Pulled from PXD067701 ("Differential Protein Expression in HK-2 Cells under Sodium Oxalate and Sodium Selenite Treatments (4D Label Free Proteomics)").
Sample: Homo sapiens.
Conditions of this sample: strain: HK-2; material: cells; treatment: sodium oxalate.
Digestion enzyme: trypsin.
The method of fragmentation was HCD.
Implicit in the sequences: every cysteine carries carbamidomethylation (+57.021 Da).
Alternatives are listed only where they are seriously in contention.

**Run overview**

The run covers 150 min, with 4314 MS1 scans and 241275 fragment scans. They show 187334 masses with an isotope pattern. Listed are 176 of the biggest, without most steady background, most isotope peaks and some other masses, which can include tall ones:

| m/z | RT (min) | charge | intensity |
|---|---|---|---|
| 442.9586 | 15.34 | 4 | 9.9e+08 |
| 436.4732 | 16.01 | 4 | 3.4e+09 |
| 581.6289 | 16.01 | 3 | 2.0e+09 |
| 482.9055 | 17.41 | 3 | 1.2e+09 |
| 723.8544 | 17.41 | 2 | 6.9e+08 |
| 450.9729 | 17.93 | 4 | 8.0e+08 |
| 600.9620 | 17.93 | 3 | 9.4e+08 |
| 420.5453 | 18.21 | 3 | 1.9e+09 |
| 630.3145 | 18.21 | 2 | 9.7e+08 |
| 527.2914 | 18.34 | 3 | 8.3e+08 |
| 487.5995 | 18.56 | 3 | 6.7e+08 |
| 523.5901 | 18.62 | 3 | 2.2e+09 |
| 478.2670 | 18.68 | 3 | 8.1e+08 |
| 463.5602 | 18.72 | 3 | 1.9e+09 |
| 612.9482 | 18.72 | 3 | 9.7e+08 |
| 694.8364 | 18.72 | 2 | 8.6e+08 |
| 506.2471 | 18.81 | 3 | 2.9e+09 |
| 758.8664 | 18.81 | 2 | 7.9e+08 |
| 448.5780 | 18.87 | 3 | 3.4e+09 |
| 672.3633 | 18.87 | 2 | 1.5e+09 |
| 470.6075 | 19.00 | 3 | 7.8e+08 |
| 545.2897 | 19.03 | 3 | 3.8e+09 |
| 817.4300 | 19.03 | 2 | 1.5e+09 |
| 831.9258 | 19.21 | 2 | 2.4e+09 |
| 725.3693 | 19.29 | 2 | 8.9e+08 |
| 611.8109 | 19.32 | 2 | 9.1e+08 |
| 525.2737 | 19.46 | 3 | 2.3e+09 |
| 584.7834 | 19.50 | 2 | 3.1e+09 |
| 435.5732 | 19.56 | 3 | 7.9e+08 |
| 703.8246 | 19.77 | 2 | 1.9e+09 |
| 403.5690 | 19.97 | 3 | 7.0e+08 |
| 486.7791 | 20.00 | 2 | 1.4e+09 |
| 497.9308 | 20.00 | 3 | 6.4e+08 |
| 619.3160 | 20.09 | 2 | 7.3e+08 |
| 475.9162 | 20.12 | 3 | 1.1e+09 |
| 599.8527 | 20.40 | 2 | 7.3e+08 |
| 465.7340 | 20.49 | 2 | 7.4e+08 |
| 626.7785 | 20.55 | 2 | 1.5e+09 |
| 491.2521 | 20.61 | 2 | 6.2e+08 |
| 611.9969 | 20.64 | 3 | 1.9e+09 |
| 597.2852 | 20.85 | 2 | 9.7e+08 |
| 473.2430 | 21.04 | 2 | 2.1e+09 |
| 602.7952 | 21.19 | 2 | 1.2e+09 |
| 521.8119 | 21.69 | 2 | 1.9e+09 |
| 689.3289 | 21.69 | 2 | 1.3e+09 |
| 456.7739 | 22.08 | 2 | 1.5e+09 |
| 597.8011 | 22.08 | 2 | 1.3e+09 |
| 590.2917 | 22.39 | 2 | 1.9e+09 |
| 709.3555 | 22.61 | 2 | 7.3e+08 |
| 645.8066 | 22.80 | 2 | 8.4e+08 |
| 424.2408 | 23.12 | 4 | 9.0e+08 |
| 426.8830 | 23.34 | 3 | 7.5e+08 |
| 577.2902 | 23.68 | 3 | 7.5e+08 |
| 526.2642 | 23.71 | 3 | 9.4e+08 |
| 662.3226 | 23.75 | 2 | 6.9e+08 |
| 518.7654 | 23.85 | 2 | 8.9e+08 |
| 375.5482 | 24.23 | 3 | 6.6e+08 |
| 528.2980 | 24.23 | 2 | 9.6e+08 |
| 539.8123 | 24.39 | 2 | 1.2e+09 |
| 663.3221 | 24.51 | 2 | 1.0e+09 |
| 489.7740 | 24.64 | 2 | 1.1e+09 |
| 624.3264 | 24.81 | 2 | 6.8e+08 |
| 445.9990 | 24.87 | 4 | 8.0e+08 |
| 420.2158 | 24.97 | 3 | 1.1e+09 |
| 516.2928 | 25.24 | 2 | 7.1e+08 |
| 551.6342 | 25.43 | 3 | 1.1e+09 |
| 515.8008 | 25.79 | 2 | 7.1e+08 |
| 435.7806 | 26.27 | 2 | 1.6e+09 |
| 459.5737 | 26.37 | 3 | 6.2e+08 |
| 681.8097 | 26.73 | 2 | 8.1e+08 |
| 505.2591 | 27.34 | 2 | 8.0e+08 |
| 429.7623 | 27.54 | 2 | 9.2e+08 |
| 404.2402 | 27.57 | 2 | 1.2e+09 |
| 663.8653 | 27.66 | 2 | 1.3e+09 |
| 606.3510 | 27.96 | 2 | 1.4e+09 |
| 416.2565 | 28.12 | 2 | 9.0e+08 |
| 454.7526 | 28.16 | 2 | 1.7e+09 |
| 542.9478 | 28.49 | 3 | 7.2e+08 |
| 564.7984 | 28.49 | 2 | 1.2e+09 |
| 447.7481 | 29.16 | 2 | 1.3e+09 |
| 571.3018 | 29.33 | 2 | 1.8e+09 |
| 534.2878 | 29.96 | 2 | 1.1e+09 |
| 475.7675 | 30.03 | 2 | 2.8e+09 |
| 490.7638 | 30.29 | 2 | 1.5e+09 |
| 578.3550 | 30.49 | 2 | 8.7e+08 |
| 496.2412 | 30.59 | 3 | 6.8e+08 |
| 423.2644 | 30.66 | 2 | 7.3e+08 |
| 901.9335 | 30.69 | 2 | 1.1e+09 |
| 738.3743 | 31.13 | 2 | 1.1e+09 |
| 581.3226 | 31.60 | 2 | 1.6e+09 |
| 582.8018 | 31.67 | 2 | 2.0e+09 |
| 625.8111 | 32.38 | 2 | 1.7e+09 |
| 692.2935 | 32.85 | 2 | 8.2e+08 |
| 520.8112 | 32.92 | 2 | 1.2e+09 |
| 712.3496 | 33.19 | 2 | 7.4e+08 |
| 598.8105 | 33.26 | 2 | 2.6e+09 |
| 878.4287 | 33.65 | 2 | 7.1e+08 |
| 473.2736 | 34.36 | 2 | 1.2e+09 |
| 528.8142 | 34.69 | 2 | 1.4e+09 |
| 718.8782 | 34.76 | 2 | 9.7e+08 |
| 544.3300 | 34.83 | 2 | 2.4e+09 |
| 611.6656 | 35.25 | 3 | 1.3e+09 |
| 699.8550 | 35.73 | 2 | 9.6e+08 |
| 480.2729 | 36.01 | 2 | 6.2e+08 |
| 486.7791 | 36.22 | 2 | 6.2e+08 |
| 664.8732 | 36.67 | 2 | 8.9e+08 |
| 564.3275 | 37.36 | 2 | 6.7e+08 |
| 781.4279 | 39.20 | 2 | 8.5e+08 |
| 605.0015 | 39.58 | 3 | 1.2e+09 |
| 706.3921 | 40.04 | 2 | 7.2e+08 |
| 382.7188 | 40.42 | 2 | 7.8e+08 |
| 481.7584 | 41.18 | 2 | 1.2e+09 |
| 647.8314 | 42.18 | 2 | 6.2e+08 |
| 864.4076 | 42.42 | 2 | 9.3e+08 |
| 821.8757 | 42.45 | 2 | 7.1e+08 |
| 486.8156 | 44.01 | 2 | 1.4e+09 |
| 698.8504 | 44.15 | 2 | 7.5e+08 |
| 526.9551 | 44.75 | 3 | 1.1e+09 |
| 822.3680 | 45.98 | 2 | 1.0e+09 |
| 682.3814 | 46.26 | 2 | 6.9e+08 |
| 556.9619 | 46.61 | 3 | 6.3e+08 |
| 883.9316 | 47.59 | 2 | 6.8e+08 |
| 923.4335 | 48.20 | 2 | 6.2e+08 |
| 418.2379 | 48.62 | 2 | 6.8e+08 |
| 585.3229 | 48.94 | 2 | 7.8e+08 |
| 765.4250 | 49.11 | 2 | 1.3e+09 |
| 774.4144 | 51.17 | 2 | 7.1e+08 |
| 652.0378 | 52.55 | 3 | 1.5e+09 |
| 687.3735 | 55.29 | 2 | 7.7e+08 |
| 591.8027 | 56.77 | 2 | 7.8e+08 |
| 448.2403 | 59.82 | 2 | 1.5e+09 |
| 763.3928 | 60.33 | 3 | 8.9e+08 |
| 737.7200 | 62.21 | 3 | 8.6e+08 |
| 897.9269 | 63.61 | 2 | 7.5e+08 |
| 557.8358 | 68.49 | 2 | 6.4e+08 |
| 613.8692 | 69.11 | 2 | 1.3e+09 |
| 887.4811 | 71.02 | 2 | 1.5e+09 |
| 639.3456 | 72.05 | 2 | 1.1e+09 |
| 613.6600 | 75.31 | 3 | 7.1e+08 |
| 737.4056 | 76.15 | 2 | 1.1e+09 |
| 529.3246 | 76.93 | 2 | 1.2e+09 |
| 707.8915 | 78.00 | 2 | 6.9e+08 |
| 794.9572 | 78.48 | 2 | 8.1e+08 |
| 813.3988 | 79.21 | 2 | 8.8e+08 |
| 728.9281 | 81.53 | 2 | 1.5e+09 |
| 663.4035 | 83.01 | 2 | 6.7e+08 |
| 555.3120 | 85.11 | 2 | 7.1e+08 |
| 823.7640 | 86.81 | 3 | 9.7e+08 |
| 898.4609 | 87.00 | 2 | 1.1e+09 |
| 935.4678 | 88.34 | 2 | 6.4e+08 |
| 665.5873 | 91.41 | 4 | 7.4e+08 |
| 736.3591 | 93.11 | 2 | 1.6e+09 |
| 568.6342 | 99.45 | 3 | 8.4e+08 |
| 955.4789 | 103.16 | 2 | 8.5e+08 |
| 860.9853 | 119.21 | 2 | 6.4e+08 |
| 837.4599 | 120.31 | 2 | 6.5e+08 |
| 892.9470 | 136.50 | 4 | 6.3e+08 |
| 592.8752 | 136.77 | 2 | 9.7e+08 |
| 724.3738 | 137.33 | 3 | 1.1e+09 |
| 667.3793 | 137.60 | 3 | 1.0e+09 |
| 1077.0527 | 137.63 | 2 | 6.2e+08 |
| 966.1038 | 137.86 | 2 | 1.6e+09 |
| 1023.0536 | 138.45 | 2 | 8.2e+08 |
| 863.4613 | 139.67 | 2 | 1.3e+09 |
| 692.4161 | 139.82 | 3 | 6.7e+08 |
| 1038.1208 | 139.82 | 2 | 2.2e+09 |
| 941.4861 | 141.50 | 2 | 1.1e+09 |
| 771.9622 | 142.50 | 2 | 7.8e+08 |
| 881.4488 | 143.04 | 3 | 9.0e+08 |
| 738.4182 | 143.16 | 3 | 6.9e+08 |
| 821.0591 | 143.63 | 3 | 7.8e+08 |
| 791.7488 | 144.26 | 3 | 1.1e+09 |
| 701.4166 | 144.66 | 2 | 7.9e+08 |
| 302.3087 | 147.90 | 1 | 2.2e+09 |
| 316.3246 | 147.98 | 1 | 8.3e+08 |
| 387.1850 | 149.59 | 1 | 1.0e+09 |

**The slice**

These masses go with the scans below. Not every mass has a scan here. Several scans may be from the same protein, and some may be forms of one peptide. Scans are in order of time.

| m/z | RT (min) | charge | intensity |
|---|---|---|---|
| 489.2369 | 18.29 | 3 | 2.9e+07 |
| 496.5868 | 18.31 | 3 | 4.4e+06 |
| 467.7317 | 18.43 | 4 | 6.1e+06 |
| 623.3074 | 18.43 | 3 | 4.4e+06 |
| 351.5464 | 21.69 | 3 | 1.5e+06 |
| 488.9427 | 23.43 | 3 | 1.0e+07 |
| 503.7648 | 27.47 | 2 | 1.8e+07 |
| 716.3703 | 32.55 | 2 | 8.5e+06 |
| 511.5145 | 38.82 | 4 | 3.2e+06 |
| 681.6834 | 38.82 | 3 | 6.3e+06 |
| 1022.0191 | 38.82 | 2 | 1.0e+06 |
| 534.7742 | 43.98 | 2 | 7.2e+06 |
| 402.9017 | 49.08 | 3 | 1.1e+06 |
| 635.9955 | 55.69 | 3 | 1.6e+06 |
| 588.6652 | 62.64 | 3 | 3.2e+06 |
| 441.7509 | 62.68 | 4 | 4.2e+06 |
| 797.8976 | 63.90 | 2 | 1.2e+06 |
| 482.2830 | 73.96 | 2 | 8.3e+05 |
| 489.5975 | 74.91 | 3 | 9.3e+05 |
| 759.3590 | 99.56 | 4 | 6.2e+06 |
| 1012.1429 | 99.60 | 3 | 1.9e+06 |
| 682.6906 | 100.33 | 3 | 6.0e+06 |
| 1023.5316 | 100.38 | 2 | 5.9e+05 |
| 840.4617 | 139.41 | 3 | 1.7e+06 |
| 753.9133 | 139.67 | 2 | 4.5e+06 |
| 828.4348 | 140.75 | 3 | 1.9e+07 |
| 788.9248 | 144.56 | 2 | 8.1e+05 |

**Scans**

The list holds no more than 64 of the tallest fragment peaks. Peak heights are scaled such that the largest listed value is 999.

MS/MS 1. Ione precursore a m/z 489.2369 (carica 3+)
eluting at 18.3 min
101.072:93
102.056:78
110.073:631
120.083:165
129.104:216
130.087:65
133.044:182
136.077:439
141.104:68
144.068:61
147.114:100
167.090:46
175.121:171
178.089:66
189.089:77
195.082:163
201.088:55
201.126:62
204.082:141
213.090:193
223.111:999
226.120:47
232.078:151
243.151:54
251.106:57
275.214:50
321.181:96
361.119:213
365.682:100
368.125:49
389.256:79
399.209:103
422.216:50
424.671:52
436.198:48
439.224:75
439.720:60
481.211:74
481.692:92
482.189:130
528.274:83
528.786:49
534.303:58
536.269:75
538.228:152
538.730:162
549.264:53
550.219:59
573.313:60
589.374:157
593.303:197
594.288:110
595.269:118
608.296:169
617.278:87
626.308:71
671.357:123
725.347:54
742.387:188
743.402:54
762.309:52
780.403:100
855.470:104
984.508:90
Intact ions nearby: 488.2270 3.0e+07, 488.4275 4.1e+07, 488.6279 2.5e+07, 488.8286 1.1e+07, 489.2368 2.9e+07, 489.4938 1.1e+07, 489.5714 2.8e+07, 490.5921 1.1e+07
Candidate: SYCAEIAHNVSSK
Assignment confidence: 99%
Also possible: none
From: Large ribosomal subunit protein eL32 (RPL32, P62910)
Peak labels:
102.056: immonium E
110.073: immonium H
129.104: y(1)-H2O
130.087: y(1)-NH3
133.044: immonium C(cam)
136.077: immonium Y
147.114: y(1)
223.111: a(2)
251.106: b(2)
321.181: y(3)
361.119: int. CAE
422.216: int. AHNV
528.274: y(10)++
608.296: y(11)++
671.357: y(6)
725.347: y(7)-NH3
742.387: y(7)
855.470: y(8)
984.508: y(9)

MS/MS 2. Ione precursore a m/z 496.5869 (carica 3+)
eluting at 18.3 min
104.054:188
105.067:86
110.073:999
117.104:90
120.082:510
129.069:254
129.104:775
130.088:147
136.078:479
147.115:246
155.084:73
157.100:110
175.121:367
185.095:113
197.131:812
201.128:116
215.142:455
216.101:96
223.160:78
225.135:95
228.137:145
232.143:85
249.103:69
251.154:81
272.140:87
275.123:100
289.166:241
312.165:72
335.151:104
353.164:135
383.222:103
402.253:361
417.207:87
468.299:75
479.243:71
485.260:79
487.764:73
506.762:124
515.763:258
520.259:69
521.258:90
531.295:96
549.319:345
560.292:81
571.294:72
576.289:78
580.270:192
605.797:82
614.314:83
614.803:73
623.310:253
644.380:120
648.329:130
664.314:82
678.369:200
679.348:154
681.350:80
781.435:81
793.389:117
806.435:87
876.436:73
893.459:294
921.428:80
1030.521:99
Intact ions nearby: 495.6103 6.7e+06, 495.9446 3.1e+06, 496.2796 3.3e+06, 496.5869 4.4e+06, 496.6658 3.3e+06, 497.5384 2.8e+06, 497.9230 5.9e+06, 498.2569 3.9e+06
Candidate: EISQHSQEFINR
Assignment confidence: 99%
Also possible: none
From: tRNA methyltransferase 10 homolog C (TRMT10C, Q7L0Y3)
Peak labels:
110.073: immonium H
120.082: immonium F
175.121: y(1)
201.128: int. IS
215.142: a(2)
216.101: int. SQ
228.137: int. IN
272.140: y(2)-NH3
289.166: y(2)
335.151: int. SQH-H2O
353.164: int. SQH
402.253: y(3)
506.762: y(8)-H2O++
515.763: y(8)++
549.319: y(4)
614.803: y(10)-NH3++
623.310: y(10)++
664.314: b(6)-H2O
678.369: y(5)
876.436: y(7)-NH3
893.459: y(7)
921.428: b(8)-H2O
1030.521: y(8)

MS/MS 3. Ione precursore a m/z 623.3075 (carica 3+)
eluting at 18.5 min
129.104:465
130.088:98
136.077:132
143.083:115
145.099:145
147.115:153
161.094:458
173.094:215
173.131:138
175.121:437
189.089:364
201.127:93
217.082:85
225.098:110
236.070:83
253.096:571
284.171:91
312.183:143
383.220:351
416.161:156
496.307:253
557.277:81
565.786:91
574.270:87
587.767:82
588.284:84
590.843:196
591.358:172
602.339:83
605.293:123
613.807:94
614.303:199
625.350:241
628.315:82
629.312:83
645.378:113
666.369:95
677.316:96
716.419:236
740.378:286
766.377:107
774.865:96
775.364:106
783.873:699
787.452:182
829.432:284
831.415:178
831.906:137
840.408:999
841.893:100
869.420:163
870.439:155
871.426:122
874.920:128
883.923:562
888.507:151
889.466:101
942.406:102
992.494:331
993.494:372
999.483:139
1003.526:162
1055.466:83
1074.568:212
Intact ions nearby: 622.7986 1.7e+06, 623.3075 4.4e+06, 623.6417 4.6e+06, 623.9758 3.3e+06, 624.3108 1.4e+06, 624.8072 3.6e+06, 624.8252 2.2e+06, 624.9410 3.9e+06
Candidate: TSLGRPEEEEDELAHR
Assignment confidence: 99%
Also possible: none
From: Oxygen-dependent coproporphyrinogen-III oxidase, mitochondrial (CPOX, P36551)
Peak labels:
161.094: a(2)
173.131: int. SL-CO
175.121: y(1)
189.089: b(2)
201.127: int. SL
312.183: y(2)
383.220: y(3)
496.307: y(4)
625.350: y(5)
677.316: y(11)++
740.378: y(6)
774.865: y(13)-H2O++
775.364: y(13)-NH3++
783.873: y(13)++
831.415: y(14)-H2O++
831.906: y(14)-NH3++
840.408: y(14)++
869.420: y(7)
870.439: b(8)
874.920: y(15)-H2O++
883.923: y(15)++
999.483: b(9)

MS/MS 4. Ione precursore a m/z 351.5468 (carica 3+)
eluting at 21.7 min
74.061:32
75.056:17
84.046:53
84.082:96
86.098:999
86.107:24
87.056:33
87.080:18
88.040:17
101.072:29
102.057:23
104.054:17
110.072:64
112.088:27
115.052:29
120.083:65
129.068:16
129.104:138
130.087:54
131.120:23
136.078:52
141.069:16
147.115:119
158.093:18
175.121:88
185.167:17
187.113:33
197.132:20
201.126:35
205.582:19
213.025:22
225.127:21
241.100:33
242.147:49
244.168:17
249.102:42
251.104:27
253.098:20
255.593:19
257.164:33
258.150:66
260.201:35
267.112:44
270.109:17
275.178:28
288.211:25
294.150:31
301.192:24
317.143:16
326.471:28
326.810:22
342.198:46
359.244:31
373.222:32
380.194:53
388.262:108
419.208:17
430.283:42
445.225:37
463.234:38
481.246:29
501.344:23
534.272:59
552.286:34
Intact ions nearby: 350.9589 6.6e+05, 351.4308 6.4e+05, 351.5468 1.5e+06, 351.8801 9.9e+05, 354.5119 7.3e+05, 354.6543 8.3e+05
Candidate: EHLTAILQK
Assignment confidence: 99%
Also possible: none
From: Cullin-4B (CUL4B, Q13620) (or a close relative)
Peak labels:
74.061: y(1)++
84.046: immonium E-H2O
84.082: immonium K-NH3
86.098: immonium L/I
101.072: immonium Q
102.057: a(1)
110.072: immonium H
129.104: y(1)-H2O
130.087: y(1)-NH3
147.115: y(1)
249.102: b(2)-H2O
257.164: y(2)-H2O
258.150: y(2)-NH3
267.112: b(2)
275.178: y(2)
380.194: b(3)
388.262: y(3)
463.234: b(4)-H2O
481.246: b(4)
501.344: y(4)
534.272: b(5)-H2O
552.286: b(5)

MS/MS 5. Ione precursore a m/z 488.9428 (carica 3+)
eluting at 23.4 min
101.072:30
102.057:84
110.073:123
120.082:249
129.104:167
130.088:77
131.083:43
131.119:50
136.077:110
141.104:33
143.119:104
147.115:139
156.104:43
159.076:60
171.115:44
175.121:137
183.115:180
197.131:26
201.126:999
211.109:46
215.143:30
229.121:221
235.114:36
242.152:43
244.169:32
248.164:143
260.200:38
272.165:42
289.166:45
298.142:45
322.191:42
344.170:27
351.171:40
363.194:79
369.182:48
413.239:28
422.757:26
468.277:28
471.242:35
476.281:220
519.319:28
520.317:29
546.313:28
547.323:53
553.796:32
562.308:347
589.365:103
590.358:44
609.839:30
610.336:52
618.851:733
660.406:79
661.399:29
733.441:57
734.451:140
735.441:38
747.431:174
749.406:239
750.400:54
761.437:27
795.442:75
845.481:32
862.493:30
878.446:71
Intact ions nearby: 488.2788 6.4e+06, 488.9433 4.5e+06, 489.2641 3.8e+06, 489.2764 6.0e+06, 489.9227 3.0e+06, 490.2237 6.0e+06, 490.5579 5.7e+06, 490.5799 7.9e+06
Candidate: DILGDRPSLVHSR
Assignment confidence: 75%
Also possible: none
From: Periodic tryptophan protein 1 homolog (PWP1, Q13610), if the peptide is right
Peak labels:
110.073: immonium H
143.119: int. LG-CO
171.115: int. LG
175.121: y(1)
201.126: a(2)
211.109: b(2)-H2O
229.121: b(2)
476.281: y(8)++
553.796: y(10)-NH3++
562.308: y(10)++
609.839: y(11)-H2O++
610.336: y(11)-NH3++
618.851: y(11)++
749.406: b(7)-H2O

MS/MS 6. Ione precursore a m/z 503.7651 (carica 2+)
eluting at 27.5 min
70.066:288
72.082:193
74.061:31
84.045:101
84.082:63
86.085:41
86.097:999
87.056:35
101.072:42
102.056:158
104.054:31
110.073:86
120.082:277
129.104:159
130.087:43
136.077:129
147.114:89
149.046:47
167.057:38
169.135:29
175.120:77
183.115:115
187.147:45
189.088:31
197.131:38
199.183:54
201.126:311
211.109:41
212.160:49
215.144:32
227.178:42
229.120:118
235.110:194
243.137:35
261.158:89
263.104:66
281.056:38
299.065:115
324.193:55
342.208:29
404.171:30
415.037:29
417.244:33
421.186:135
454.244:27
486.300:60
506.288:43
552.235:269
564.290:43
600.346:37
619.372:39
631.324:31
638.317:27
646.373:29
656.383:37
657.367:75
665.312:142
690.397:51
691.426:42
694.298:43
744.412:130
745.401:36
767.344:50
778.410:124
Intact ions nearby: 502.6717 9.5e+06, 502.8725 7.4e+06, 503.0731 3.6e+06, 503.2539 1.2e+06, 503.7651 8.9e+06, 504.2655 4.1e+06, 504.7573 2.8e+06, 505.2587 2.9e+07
Candidate: EVLLMCNK
Assignment confidence: 99%
Also possible: none
From: Large ribosomal subunit protein eL32 (RPL32, P62910)
Peak labels:
72.082: immonium V
84.045: immonium E-H2O
84.082: immonium K-NH3
86.097: immonium L/I
87.056: immonium N
102.056: a(1)
104.054: immonium M
129.104: y(1)-H2O
130.087: y(1)-NH3
147.114: y(1)
199.183: int. LL-CO
201.126: a(2)
211.109: b(2)-H2O
227.178: int. LL
229.120: b(2)
261.158: y(2)
324.193: b(3)-H2O
342.208: b(3)
404.171: y(3)-NH3
421.186: y(3)
552.235: y(4)
665.312: y(5)
778.410: y(6)

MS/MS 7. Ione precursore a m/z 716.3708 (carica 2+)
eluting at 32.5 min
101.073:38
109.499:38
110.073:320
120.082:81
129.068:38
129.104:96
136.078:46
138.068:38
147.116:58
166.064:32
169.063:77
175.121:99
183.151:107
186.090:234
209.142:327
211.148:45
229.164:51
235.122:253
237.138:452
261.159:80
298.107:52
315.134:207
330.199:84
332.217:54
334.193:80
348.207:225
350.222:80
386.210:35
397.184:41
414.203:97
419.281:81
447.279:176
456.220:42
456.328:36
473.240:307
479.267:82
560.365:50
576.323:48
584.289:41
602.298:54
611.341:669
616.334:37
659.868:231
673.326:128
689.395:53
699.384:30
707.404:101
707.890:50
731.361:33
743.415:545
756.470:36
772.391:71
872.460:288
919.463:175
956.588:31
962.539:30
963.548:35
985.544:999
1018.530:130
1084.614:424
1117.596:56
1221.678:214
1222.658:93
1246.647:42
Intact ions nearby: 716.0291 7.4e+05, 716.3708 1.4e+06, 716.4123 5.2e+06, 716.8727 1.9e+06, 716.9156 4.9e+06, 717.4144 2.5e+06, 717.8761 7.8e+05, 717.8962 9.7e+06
Candidate: GQEVVFVAEPDNK
Assignment confidence: 99%
Also possible: none
From: Dolichyl-diphosphooligosaccharide--protein glycosyltransferase subunit 2 (RPN2, P04844)
Peak labels:
101.073: immonium Q
120.082: immonium F
129.104: y(1)-H2O
147.116: y(1)
169.063: b(2)-NH3
186.090: b(2)
261.159: y(2)
298.107: b(3)-NH3
315.134: b(3)
386.210: a(4)
397.184: b(4)-NH3
414.203: b(4)
456.220: y(4)-NH3
473.240: y(4)
673.326: y(6)
772.391: y(7)
919.463: y(8)
1018.530: y(9)
1117.596: y(10)
1246.647: y(11)

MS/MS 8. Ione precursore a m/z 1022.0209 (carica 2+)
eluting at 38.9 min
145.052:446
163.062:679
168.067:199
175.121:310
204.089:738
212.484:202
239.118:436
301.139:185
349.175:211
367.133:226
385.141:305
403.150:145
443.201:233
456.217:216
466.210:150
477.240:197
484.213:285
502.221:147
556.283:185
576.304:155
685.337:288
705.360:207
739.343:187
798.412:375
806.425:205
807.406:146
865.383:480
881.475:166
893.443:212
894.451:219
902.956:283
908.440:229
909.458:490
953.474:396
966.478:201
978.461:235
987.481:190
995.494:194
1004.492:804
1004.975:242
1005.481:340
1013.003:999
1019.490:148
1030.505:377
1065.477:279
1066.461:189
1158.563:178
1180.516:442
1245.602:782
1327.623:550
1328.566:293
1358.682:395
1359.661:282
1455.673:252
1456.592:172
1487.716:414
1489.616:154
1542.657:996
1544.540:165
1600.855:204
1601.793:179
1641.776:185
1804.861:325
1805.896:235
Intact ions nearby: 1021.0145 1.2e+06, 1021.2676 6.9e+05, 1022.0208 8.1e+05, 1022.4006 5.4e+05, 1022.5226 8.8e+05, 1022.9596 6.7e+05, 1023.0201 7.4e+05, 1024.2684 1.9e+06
Compared with scan 2, this peptide measures about 555.29 Da heavier. Recurring here: that scan's y(1), y(7) and y(8).
Candidate: HTGFLEISQHSQEFINR
Assignment confidence: 99%
Also possible: none
From: tRNA methyltransferase 10 homolog C (TRMT10C, Q7L0Y3)
Peak labels:
175.121: y(1)
239.118: b(2)
443.201: b(4)
556.283: b(5)
685.337: b(6)
739.343: b(13)-NH3++
798.412: b(7)
806.425: y(6)
893.443: y(7)
894.451: y(15)-NH3++
902.956: y(15)++
953.474: y(16)++
995.494: b(9)-H2O
1013.003: precursor-H2O++
1030.505: y(8)
1158.563: y(9)
1245.602: y(10)
1358.682: y(11)
1487.716: y(12)
1641.776: b(14)

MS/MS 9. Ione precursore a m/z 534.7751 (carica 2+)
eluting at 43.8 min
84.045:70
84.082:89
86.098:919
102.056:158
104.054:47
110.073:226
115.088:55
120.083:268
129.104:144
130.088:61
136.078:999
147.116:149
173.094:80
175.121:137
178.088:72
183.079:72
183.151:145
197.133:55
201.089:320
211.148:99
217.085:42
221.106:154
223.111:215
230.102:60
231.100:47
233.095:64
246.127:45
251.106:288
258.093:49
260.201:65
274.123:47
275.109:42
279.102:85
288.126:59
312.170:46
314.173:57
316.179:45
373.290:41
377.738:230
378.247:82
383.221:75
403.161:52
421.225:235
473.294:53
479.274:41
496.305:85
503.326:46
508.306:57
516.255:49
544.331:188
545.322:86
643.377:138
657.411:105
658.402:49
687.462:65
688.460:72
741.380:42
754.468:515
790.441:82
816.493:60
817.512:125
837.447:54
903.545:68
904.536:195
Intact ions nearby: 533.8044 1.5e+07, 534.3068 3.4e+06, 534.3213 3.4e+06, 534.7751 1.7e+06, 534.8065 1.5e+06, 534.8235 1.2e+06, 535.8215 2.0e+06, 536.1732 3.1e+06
Candidate: DYFFIAHR
Assignment confidence: 75%
Also possible: none
From: Oxygen-dependent coproporphyrinogen-III oxidase, mitochondrial (CPOX, P36551), if the peptide is right
Peak labels:
86.098: immonium L/I
110.073: immonium H
120.083: immonium F
136.078: immonium Y
175.121: y(1)
251.106: a(2)
279.102: b(2)
383.221: y(3)
479.274: y(4)-NH3
496.305: y(4)
643.377: y(5)
790.441: y(6)

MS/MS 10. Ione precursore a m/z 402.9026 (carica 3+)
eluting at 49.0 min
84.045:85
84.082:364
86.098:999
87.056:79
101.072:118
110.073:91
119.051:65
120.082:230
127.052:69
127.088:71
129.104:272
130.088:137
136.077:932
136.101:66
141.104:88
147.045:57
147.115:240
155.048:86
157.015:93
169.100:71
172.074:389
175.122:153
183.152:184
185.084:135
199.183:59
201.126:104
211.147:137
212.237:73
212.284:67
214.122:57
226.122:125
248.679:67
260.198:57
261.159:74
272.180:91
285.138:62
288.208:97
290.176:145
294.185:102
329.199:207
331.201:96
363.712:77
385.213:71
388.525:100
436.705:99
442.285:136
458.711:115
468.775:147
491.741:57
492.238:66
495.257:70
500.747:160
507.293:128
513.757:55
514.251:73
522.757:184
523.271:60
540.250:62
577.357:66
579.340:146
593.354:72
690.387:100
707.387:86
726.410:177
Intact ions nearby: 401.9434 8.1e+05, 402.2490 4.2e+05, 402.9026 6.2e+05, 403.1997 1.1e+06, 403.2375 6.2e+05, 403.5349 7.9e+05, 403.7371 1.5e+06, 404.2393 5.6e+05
Candidate: GNVPIFHIPGR
Assignment confidence: 99%
Also possible: none
From: Pre-mRNA-splicing factor ATP-dependent RNA helicase PRP16 (DHX38, Q92620)
Peak labels:
86.098: immonium L/I
87.056: immonium N
110.073: immonium H
120.082: immonium F
155.048: b(2)-NH3
172.074: b(2)
175.122: y(1)
290.176: y(5)++
329.199: y(3)
363.712: y(6)++
442.285: y(4)
468.775: y(8)++
579.340: y(5)
726.410: y(6)

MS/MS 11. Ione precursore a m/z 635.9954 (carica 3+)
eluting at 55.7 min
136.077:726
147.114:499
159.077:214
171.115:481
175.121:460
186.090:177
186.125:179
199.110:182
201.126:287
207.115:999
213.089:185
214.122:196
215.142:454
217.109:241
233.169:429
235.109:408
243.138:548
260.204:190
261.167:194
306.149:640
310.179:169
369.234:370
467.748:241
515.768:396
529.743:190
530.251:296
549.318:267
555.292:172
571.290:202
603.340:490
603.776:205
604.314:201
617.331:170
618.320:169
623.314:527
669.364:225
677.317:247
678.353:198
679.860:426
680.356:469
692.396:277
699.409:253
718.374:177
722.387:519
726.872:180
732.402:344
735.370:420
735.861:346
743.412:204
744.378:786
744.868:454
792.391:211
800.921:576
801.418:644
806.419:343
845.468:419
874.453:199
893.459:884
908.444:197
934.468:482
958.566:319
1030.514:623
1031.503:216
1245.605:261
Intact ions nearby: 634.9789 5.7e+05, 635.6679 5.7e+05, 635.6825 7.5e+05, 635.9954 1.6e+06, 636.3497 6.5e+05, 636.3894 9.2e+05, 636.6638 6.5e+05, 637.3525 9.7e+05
Compared with scan 8, this peptide measures about 137.06 Da lighter. Shared peaks include that scan's y(1), y(6), y(7), y(8) and y(10).
Candidate: TGFLEISQHSQEFINR
Assignment confidence: 99%
Also possible: none
From: tRNA methyltransferase 10 homolog C (TRMT10C, Q7L0Y3)
Peak labels:
159.077: b(2)
175.121: y(1)
306.149: b(3)
515.768: y(8)++
530.251: b(5)-H2O
549.318: y(4)
571.290: y(9)-NH3++
623.314: y(10)++
678.353: y(5)
679.860: y(11)++
680.356: y(11)++ isotope
735.370: y(12)-H2O++
735.861: y(12)-NH3++
744.378: y(12)++
792.391: y(13)-NH3++
800.921: y(13)++
801.418: y(13)++ isotope
806.419: y(6)
874.453: y(14)++
893.459: y(7)
1030.514: y(8)
1245.605: y(10)

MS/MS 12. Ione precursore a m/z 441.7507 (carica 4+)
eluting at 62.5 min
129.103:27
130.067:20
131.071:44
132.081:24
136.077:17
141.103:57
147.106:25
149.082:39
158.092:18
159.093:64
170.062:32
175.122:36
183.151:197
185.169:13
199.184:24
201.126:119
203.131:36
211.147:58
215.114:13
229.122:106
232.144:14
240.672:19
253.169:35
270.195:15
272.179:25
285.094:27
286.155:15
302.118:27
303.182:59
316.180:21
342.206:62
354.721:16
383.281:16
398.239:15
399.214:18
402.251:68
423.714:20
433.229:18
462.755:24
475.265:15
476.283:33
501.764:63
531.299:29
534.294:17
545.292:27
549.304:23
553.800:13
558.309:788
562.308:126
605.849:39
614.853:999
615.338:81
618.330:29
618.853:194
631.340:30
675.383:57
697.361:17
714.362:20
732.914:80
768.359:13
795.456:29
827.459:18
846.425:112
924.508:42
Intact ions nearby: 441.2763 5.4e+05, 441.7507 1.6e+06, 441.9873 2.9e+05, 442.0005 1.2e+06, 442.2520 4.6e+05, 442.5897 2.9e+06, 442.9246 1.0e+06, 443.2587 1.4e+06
Candidate: IWDILGDRPSLVHSR
Assignment confidence: 99%
Also possible: none
From: Periodic tryptophan protein 1 homolog (PWP1, Q13610)
Peak labels:
158.092: y(1)-NH3
159.093: immonium W
175.122: y(1)
272.179: a(2)
399.214: y(3)
476.283: y(8)++
553.800: y(10)-NH3++
562.308: y(10)++
618.853: y(11)++
732.914: y(13)++
795.456: y(7)

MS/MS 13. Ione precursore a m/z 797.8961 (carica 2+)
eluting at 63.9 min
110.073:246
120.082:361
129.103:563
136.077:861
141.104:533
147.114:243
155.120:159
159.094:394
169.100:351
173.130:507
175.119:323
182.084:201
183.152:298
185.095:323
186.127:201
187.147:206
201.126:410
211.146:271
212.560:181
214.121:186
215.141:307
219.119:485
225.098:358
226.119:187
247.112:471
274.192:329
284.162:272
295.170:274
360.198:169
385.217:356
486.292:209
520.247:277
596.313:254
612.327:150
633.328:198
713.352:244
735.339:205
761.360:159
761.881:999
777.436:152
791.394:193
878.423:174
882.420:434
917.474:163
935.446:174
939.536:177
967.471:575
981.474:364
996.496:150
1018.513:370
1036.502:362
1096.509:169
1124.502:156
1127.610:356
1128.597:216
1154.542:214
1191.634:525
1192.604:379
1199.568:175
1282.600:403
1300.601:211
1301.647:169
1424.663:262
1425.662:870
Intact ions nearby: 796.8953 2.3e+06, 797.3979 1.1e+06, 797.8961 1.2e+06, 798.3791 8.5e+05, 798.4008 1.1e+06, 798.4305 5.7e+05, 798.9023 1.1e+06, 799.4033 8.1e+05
Candidate: KIEFDSASGTYTLY
Assignment confidence: 95%
Also possible: none
From: Dolichyl-diphosphooligosaccharide--protein glycosyltransferase subunit 2 (RPN2, P04844)
Peak labels:
120.082: immonium F
136.077: immonium Y
182.084: y(1)
295.170: y(2)
633.328: b(5)
791.394: b(7)
878.423: b(8)
935.446: b(9)
1036.502: b(10)
1199.568: b(11)
1282.600: b(12)-H2O
1300.601: b(12)

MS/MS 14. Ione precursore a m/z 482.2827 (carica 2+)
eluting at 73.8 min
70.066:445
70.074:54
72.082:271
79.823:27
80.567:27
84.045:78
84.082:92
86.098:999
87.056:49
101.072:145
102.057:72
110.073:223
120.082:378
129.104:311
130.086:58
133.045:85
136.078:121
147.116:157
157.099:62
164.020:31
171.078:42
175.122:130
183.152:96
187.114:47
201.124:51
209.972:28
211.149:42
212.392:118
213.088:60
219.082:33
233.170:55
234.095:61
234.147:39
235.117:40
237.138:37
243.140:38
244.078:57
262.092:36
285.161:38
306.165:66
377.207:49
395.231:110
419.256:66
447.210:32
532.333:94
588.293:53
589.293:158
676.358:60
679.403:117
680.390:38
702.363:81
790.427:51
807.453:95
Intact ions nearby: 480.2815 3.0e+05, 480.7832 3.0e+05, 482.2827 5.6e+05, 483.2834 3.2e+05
Candidate: GVQFLLMR
Assignment confidence: 65%
Also possible: none
From: Solute carrier organic anion transporter family member 2A1 (SLCO2A1, Q92959), if the peptide is right
Peak labels:
72.082: immonium V
84.045: immonium Q-NH3
86.098: immonium L/I
101.072: immonium Q
120.082: immonium F
129.104: a(2)
157.099: b(2)
175.122: y(1)
285.161: b(3)
306.165: y(2)
419.256: y(3)
532.333: y(4)
679.403: y(5)
790.427: y(6)-NH3
807.453: y(6)

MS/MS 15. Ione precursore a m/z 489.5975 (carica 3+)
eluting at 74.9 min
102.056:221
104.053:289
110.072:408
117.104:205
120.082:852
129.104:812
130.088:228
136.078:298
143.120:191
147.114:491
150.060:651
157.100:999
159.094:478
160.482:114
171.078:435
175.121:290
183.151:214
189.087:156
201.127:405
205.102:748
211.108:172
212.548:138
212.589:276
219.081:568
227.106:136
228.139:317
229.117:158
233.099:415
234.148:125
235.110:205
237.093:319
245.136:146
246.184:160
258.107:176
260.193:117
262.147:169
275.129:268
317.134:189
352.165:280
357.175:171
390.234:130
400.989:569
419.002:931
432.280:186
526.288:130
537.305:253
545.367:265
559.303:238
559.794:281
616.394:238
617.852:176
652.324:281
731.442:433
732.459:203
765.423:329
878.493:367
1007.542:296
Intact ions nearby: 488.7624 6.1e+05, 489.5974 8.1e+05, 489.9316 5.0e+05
Candidate: TMVQELLDFKDK
Assignment confidence: 99%
Also possible: none
From: Cullin-4B (CUL4B, Q13620)
Peak labels:
102.056: immonium E
104.053: immonium M
120.082: immonium F
129.104: y(1)-H2O
130.088: y(1)-NH3
147.114: y(1)
205.102: a(2)
233.099: b(2)
357.175: int. VQE
390.234: y(3)
537.305: y(4)
559.303: y(9)-H2O++
559.794: y(9)-NH3++
652.324: y(5)
765.423: y(6)
878.493: y(7)
1007.542: y(8)

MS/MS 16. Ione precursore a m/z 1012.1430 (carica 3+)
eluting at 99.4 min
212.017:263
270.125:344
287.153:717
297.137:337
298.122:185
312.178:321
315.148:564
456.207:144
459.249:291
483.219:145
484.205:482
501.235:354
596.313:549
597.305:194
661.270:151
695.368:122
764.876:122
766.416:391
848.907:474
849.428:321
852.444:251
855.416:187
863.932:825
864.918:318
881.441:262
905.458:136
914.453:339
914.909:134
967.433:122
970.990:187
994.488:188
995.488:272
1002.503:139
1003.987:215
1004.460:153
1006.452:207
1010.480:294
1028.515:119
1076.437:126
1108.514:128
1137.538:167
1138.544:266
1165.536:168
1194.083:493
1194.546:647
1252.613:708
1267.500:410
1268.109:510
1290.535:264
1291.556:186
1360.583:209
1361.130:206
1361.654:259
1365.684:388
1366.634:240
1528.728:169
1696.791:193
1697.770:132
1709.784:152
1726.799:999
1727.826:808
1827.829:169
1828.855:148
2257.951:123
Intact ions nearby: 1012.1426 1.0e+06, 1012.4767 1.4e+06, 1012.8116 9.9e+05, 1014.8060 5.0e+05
Candidate: QWWFGGGCDLTPTYLNQEDAVHFHR
Assignment confidence: 99%
Also possible: none
From: Oxygen-dependent coproporphyrinogen-III oxidase, mitochondrial (CPOX, P36551)
Peak labels:
287.153: a(2)
297.137: b(2)-H2O
298.122: b(2)-NH3
312.178: y(2)
315.148: b(2)
459.249: y(3)
483.219: b(3)-H2O
484.205: b(3)-NH3
501.235: b(3)
596.313: y(4)
695.368: y(5)
764.876: y(12)++
766.416: y(6)
855.416: y(14)-NH3++
863.932: y(14)++
881.441: y(7)
905.458: y(15)-H2O++
914.453: y(15)++
970.990: y(16)++
1006.452: precursor-NH3+++
1010.480: y(8)
1028.515: y(17)++
1108.514: y(18)++
1138.544: y(9)
1165.536: y(20)++
1252.613: y(10)
1290.535: b(11)-H2O
1365.684: y(11)
1528.728: y(12)
1709.784: y(14)-NH3
1726.799: y(14)

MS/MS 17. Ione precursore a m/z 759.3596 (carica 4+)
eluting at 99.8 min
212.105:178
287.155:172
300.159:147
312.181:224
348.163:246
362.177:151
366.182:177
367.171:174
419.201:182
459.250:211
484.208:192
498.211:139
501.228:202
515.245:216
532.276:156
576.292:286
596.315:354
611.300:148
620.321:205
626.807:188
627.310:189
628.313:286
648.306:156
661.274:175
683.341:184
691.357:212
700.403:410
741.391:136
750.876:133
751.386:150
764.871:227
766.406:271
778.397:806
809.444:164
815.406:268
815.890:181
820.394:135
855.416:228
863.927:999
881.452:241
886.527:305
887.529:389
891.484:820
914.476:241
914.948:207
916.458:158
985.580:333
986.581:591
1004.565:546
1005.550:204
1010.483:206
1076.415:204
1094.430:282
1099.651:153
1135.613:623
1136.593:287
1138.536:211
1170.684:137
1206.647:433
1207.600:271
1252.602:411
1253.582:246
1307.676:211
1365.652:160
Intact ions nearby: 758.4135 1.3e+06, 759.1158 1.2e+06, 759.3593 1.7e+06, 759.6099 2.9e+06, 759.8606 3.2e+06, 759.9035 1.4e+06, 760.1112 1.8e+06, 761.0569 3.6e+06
The same neutral mass as scan 16, at another charge and at about the same time. The peaks in common include that scan's y(4), y(6), y(7), y(8), y(9), y(10), y(12)++ and y(14)++.
Candidate: QWWFGGGCDLTPTYLNQEDAVHFHR
Assignment confidence: 99%
Also possible: none
From: Oxygen-dependent coproporphyrinogen-III oxidase, mitochondrial (CPOX, P36551)
Peak labels:
287.155: a(2)
300.159: int. TPT
312.181: y(2)
362.177: int. PTY
459.250: y(3)
484.208: b(3)-NH3
501.228: b(3)
576.292: y(14)+++
596.315: y(4)
626.807: y(10)++
627.310: y(10)++ isotope
648.306: b(4)
683.341: y(11)++
764.871: y(12)++
766.406: y(6)
815.406: y(13)++
855.416: y(14)-NH3++
863.927: y(14)++
881.452: y(7)
1010.483: y(8)
1076.415: b(9)-H2O
1094.430: b(9)
1138.536: y(9)
1252.602: y(10)
1365.652: y(11)

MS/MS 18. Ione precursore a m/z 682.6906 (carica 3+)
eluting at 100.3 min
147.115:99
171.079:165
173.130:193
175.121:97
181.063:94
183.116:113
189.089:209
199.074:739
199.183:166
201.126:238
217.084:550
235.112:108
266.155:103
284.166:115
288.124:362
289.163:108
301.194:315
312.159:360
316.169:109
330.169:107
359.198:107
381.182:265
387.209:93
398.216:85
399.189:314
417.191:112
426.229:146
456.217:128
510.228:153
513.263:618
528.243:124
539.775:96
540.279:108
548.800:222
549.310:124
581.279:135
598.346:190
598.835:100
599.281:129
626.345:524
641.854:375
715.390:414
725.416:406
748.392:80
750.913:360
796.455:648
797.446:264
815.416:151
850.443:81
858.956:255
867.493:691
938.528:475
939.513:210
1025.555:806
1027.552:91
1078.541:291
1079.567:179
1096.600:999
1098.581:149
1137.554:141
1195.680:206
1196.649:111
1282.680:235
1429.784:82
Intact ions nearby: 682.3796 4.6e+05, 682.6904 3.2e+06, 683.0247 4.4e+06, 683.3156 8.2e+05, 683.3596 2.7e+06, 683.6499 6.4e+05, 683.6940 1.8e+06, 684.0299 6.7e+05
Candidate: ESLSEAFSVASAAAVLSHNR
Assignment confidence: 99%
Also possible: none
From: Dolichyl-diphosphooligosaccharide--protein glycosyltransferase subunit 2 (RPN2, P04844)
Peak labels:
173.130: int. SL-CO
175.121: y(1)
183.116: int. SL-H2O
189.089: a(2)
199.074: b(2)-H2O
201.126: int. SL
217.084: b(2)
235.112: int. FS
288.124: int. SEA
289.163: y(2)
312.159: b(3)-H2O
330.169: b(3)
399.189: b(4)-H2O
426.229: y(3)
513.263: y(4)
528.243: b(5)-H2O
540.279: y(11)-NH3++
548.800: y(11)++
598.346: y(12)++
599.281: b(6)-H2O
626.345: y(5)
641.854: y(13)++
715.390: y(14)++
725.416: y(6)
750.913: y(15)++
796.455: y(7)
815.416: y(16)++
850.443: y(17)-NH3++
858.956: y(17)++
867.493: y(8)
938.528: y(9)
1025.555: y(10)
1079.567: y(11)-NH3
1096.600: y(11)
1195.680: y(12)
1282.680: y(13)
1429.784: y(14)

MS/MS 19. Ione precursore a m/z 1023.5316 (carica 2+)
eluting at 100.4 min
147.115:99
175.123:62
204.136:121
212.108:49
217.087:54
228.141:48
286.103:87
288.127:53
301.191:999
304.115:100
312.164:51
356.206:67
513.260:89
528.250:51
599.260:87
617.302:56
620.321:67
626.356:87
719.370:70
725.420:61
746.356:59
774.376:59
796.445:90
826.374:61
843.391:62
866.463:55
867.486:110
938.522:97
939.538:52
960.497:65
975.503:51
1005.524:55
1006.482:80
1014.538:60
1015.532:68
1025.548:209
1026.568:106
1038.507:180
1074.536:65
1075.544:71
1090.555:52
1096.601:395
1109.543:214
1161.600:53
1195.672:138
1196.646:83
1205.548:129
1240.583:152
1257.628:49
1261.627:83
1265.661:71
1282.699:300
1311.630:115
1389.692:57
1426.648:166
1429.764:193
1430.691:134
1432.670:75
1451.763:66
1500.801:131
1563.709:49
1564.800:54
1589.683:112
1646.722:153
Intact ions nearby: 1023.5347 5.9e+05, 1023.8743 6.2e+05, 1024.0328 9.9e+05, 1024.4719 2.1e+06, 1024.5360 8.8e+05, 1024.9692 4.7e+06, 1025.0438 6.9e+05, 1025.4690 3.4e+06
Same neutral mass as scan 18, in a different charge state and at about the same time. Shared peaks include scan 18's y(7), y(8), y(9), y(10), y(11), y(12), y(13) and y(14).
Candidate: ESLSEAFSVASAAAVLSHNR
Assignment confidence: 99%
Also possible: none
From: Dolichyl-diphosphooligosaccharide--protein glycosyltransferase subunit 2 (RPN2, P04844)
Peak labels:
175.123: y(1)
217.087: b(2)
312.164: b(3)-H2O
513.260: y(4)
599.260: b(6)-H2O
725.420: y(6)
746.356: b(7)-H2O
796.445: y(7)
867.486: y(8)
938.522: y(9)
1014.538: precursor-H2O++
1025.548: y(10)
1096.601: y(11)
1195.672: y(12)
1265.661: y(13)-NH3
1282.699: y(13)
1429.764: y(14)
1500.801: y(15)

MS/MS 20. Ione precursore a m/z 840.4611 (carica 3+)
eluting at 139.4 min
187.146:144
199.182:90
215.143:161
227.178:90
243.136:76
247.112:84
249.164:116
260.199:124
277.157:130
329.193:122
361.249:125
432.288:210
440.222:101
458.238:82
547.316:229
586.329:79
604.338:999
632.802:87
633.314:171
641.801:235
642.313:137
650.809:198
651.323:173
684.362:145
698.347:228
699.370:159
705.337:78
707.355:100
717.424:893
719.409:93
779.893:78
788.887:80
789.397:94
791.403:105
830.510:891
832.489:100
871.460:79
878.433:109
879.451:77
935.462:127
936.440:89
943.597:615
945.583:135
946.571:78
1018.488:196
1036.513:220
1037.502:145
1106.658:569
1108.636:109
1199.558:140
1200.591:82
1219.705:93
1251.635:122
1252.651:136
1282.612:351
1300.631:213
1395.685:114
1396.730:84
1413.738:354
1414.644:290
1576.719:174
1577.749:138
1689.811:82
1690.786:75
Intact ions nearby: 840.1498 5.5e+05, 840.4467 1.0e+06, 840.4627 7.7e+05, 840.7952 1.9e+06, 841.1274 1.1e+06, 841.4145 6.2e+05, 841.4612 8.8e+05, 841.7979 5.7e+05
Relative to scan 13, the neutral mass is about 924.58 Da heavier. Recurring here: scan 13's b(7), b(8), b(9), b(10) and b(11). Shifted by that mass: scan 13's y(1) to 1106.658 (y(10) here).
Candidate: KIEFDSASGTYTLYLIIGDATLK
Assignment confidence: 99%
Also possible: none
From: Dolichyl-diphosphooligosaccharide--protein glycosyltransferase subunit 2 (RPN2, P04844)
Peak labels:
187.146: int. TL-CO
199.182: int. LI-CO
215.143: int. TL
227.178: int. LI
243.136: int. IE
249.164: int. LY-CO
260.199: y(2)
277.157: int. LY
361.249: y(3)
432.288: y(4)
547.316: y(5)
586.329: y(6)-H2O
604.338: y(6)
641.801: b(12)-H2O++
650.809: b(12)++
698.347: b(13)-H2O++
707.355: b(13)++
717.424: y(7)
779.893: b(14)-H2O++
788.887: b(14)++
791.403: b(7)
830.510: y(8)
878.433: b(8)
935.462: b(9)
943.597: y(9)
1018.488: b(10)-H2O
1036.513: b(10)
1106.658: y(10)
1199.558: b(11)
1282.612: b(12)-H2O
1300.631: b(12)
1395.685: b(13)-H2O

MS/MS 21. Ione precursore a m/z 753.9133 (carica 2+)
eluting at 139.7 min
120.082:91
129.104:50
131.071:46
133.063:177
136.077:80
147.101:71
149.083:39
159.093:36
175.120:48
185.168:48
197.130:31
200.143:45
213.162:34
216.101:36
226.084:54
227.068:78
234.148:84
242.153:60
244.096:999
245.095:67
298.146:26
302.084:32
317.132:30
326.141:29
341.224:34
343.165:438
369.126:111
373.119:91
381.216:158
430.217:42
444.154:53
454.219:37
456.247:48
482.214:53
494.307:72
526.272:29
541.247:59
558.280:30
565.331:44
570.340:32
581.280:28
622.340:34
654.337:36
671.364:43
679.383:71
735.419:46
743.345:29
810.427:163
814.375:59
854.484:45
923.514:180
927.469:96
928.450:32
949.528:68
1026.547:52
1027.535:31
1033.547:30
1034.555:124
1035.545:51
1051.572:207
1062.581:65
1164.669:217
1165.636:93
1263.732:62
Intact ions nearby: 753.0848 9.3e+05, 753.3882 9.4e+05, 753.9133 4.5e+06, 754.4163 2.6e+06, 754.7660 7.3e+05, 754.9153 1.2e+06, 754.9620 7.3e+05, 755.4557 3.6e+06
Candidate: DQVIQLMNAIFSK
Assignment confidence: 99%
Also possible: none
From: Dolichyl-diphosphooligosaccharide--protein glycosyltransferase subunit 2 (RPN2, P04844)
Peak labels:
120.082: immonium F
129.104: y(1)-H2O
185.168: int. VI-CO
213.162: int. VI
216.101: a(2)
226.084: b(2)-H2O
227.068: b(2)-NH3
234.148: y(2)
242.153: int. IQ
244.096: b(2)
317.132: int. MNA
326.141: b(3)-NH3
341.224: int. QVI
343.165: b(3)
381.216: y(3)
430.217: int. LMNA
456.247: b(4)
494.307: y(4)
679.383: y(6)
810.427: y(7)
923.514: y(8)
1033.547: y(9)-H2O
1034.555: y(9)-NH3
1051.572: y(9)
1164.669: y(10)
1263.732: y(11)

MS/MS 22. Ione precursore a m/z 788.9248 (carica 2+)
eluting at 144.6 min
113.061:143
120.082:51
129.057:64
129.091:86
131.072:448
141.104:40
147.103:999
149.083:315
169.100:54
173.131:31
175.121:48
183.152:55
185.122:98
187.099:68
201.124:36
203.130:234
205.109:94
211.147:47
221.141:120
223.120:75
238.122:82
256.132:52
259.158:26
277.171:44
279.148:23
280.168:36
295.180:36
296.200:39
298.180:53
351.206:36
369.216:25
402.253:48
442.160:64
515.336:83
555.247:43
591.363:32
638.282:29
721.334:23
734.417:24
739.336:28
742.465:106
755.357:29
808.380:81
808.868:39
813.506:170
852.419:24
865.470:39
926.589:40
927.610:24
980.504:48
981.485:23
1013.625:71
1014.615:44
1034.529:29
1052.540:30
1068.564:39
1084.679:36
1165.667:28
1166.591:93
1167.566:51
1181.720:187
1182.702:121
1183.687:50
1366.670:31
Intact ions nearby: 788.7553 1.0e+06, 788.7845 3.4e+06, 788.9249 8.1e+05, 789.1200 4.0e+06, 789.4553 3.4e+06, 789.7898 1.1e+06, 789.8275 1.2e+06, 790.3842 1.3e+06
Candidate: LPSIWDMGLELFR
Assignment confidence: 80%
Also possible: none
From: Cullin-4B (CUL4B, Q13620) (or a close relative), if the peptide is right
Peak labels:
120.082: immonium F
175.121: y(1)
183.152: a(2)
211.147: b(2)
280.168: b(3)-H2O
298.180: b(3)
865.470: y(7)
980.504: y(8)
1166.591: y(9)

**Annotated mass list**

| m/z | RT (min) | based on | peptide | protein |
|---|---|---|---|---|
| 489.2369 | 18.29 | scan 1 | SYCAEIAHNVSSK | RPL32 |
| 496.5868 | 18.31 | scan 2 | EISQHSQEFINR | TRMT10C |
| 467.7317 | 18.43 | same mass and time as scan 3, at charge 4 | TSLGRPEEEEDELAHR | CPOX |
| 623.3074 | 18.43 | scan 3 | TSLGRPEEEEDELAHR | CPOX |
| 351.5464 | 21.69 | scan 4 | EHLTAILQK | CUL4B (or a close relative) |
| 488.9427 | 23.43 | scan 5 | DILGDRPSLVHSR (uncertain) | PWP1, if the peptide is right |
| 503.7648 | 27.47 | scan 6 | EVLLMCNK | RPL32 |
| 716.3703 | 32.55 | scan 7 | GQEVVFVAEPDNK | RPN2 |
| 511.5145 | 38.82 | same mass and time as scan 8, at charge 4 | HTGFLEISQHSQEFINR | TRMT10C |
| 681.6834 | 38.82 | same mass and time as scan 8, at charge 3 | HTGFLEISQHSQEFINR | TRMT10C |
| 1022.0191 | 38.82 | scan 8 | HTGFLEISQHSQEFINR | TRMT10C |
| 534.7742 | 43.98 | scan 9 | DYFFIAHR (uncertain) | CPOX, if the peptide is right |
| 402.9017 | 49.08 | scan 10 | GNVPIFHIPGR | DHX38 |
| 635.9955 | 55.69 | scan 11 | TGFLEISQHSQEFINR | TRMT10C |
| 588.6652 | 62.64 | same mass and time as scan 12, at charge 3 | IWDILGDRPSLVHSR | PWP1 |
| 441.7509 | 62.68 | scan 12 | IWDILGDRPSLVHSR | PWP1 |
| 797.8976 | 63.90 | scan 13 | KIEFDSASGTYTLY | RPN2 |
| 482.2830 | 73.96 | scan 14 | GVQFLLMR (uncertain) | SLCO2A1, if the peptide is right |
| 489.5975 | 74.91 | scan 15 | TMVQELLDFKDK | CUL4B |
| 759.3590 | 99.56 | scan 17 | QWWFGGGCDLTPTYLNQEDAVHFHR | CPOX |
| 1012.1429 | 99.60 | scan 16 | QWWFGGGCDLTPTYLNQEDAVHFHR | CPOX |
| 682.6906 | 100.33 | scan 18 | ESLSEAFSVASAAAVLSHNR | RPN2 |
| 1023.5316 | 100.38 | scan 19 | ESLSEAFSVASAAAVLSHNR | RPN2 |
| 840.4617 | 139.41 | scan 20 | KIEFDSASGTYTLYLIIGDATLK | RPN2 |
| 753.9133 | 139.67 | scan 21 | DQVIQLMNAIFSK | RPN2 |
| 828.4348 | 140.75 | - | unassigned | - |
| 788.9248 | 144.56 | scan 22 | LPSIWDMGLELFR (uncertain) | CUL4B (or a close relative), if the peptide is right |

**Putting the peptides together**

- Scans 1 and 6: 2 peptides of Large ribosomal subunit protein eL32 (RPL32, P62910). These scans cover residues 86-106 of its 135 residues.
- Scans 2, 8 and 11: 3 peptides of tRNA methyltransferase 10 homolog C (TRMT10C, Q7L0Y3). These scans cover residues 381-397 of its 403 residues.
- Scans 3, 16 and 17: 2 peptides of Oxygen-dependent coproporphyrinogen-III oxidase, mitochondrial (CPOX, P36551). These scans cover residues 111-126 and 274-298 of its 454 residues. Scan 9 may belong here too.
- Scans 4 and 15: 2 peptides of Cullin-4B (CUL4B, Q13620). These scans cover residues 451-459 and 514-525 of its 913 residues. 1 of the peptides could also come from a close relative. Scan 22 may belong here too.
- Scans 7, 13, 18, 19, 20 and 21: 5 peptides of Dolichyl-diphosphooligosaccharide--protein glycosyltransferase subunit 2 (RPN2, P04844). These scans cover residues 231-243, 247-266, 444-456 and 469-491 of its 631 residues.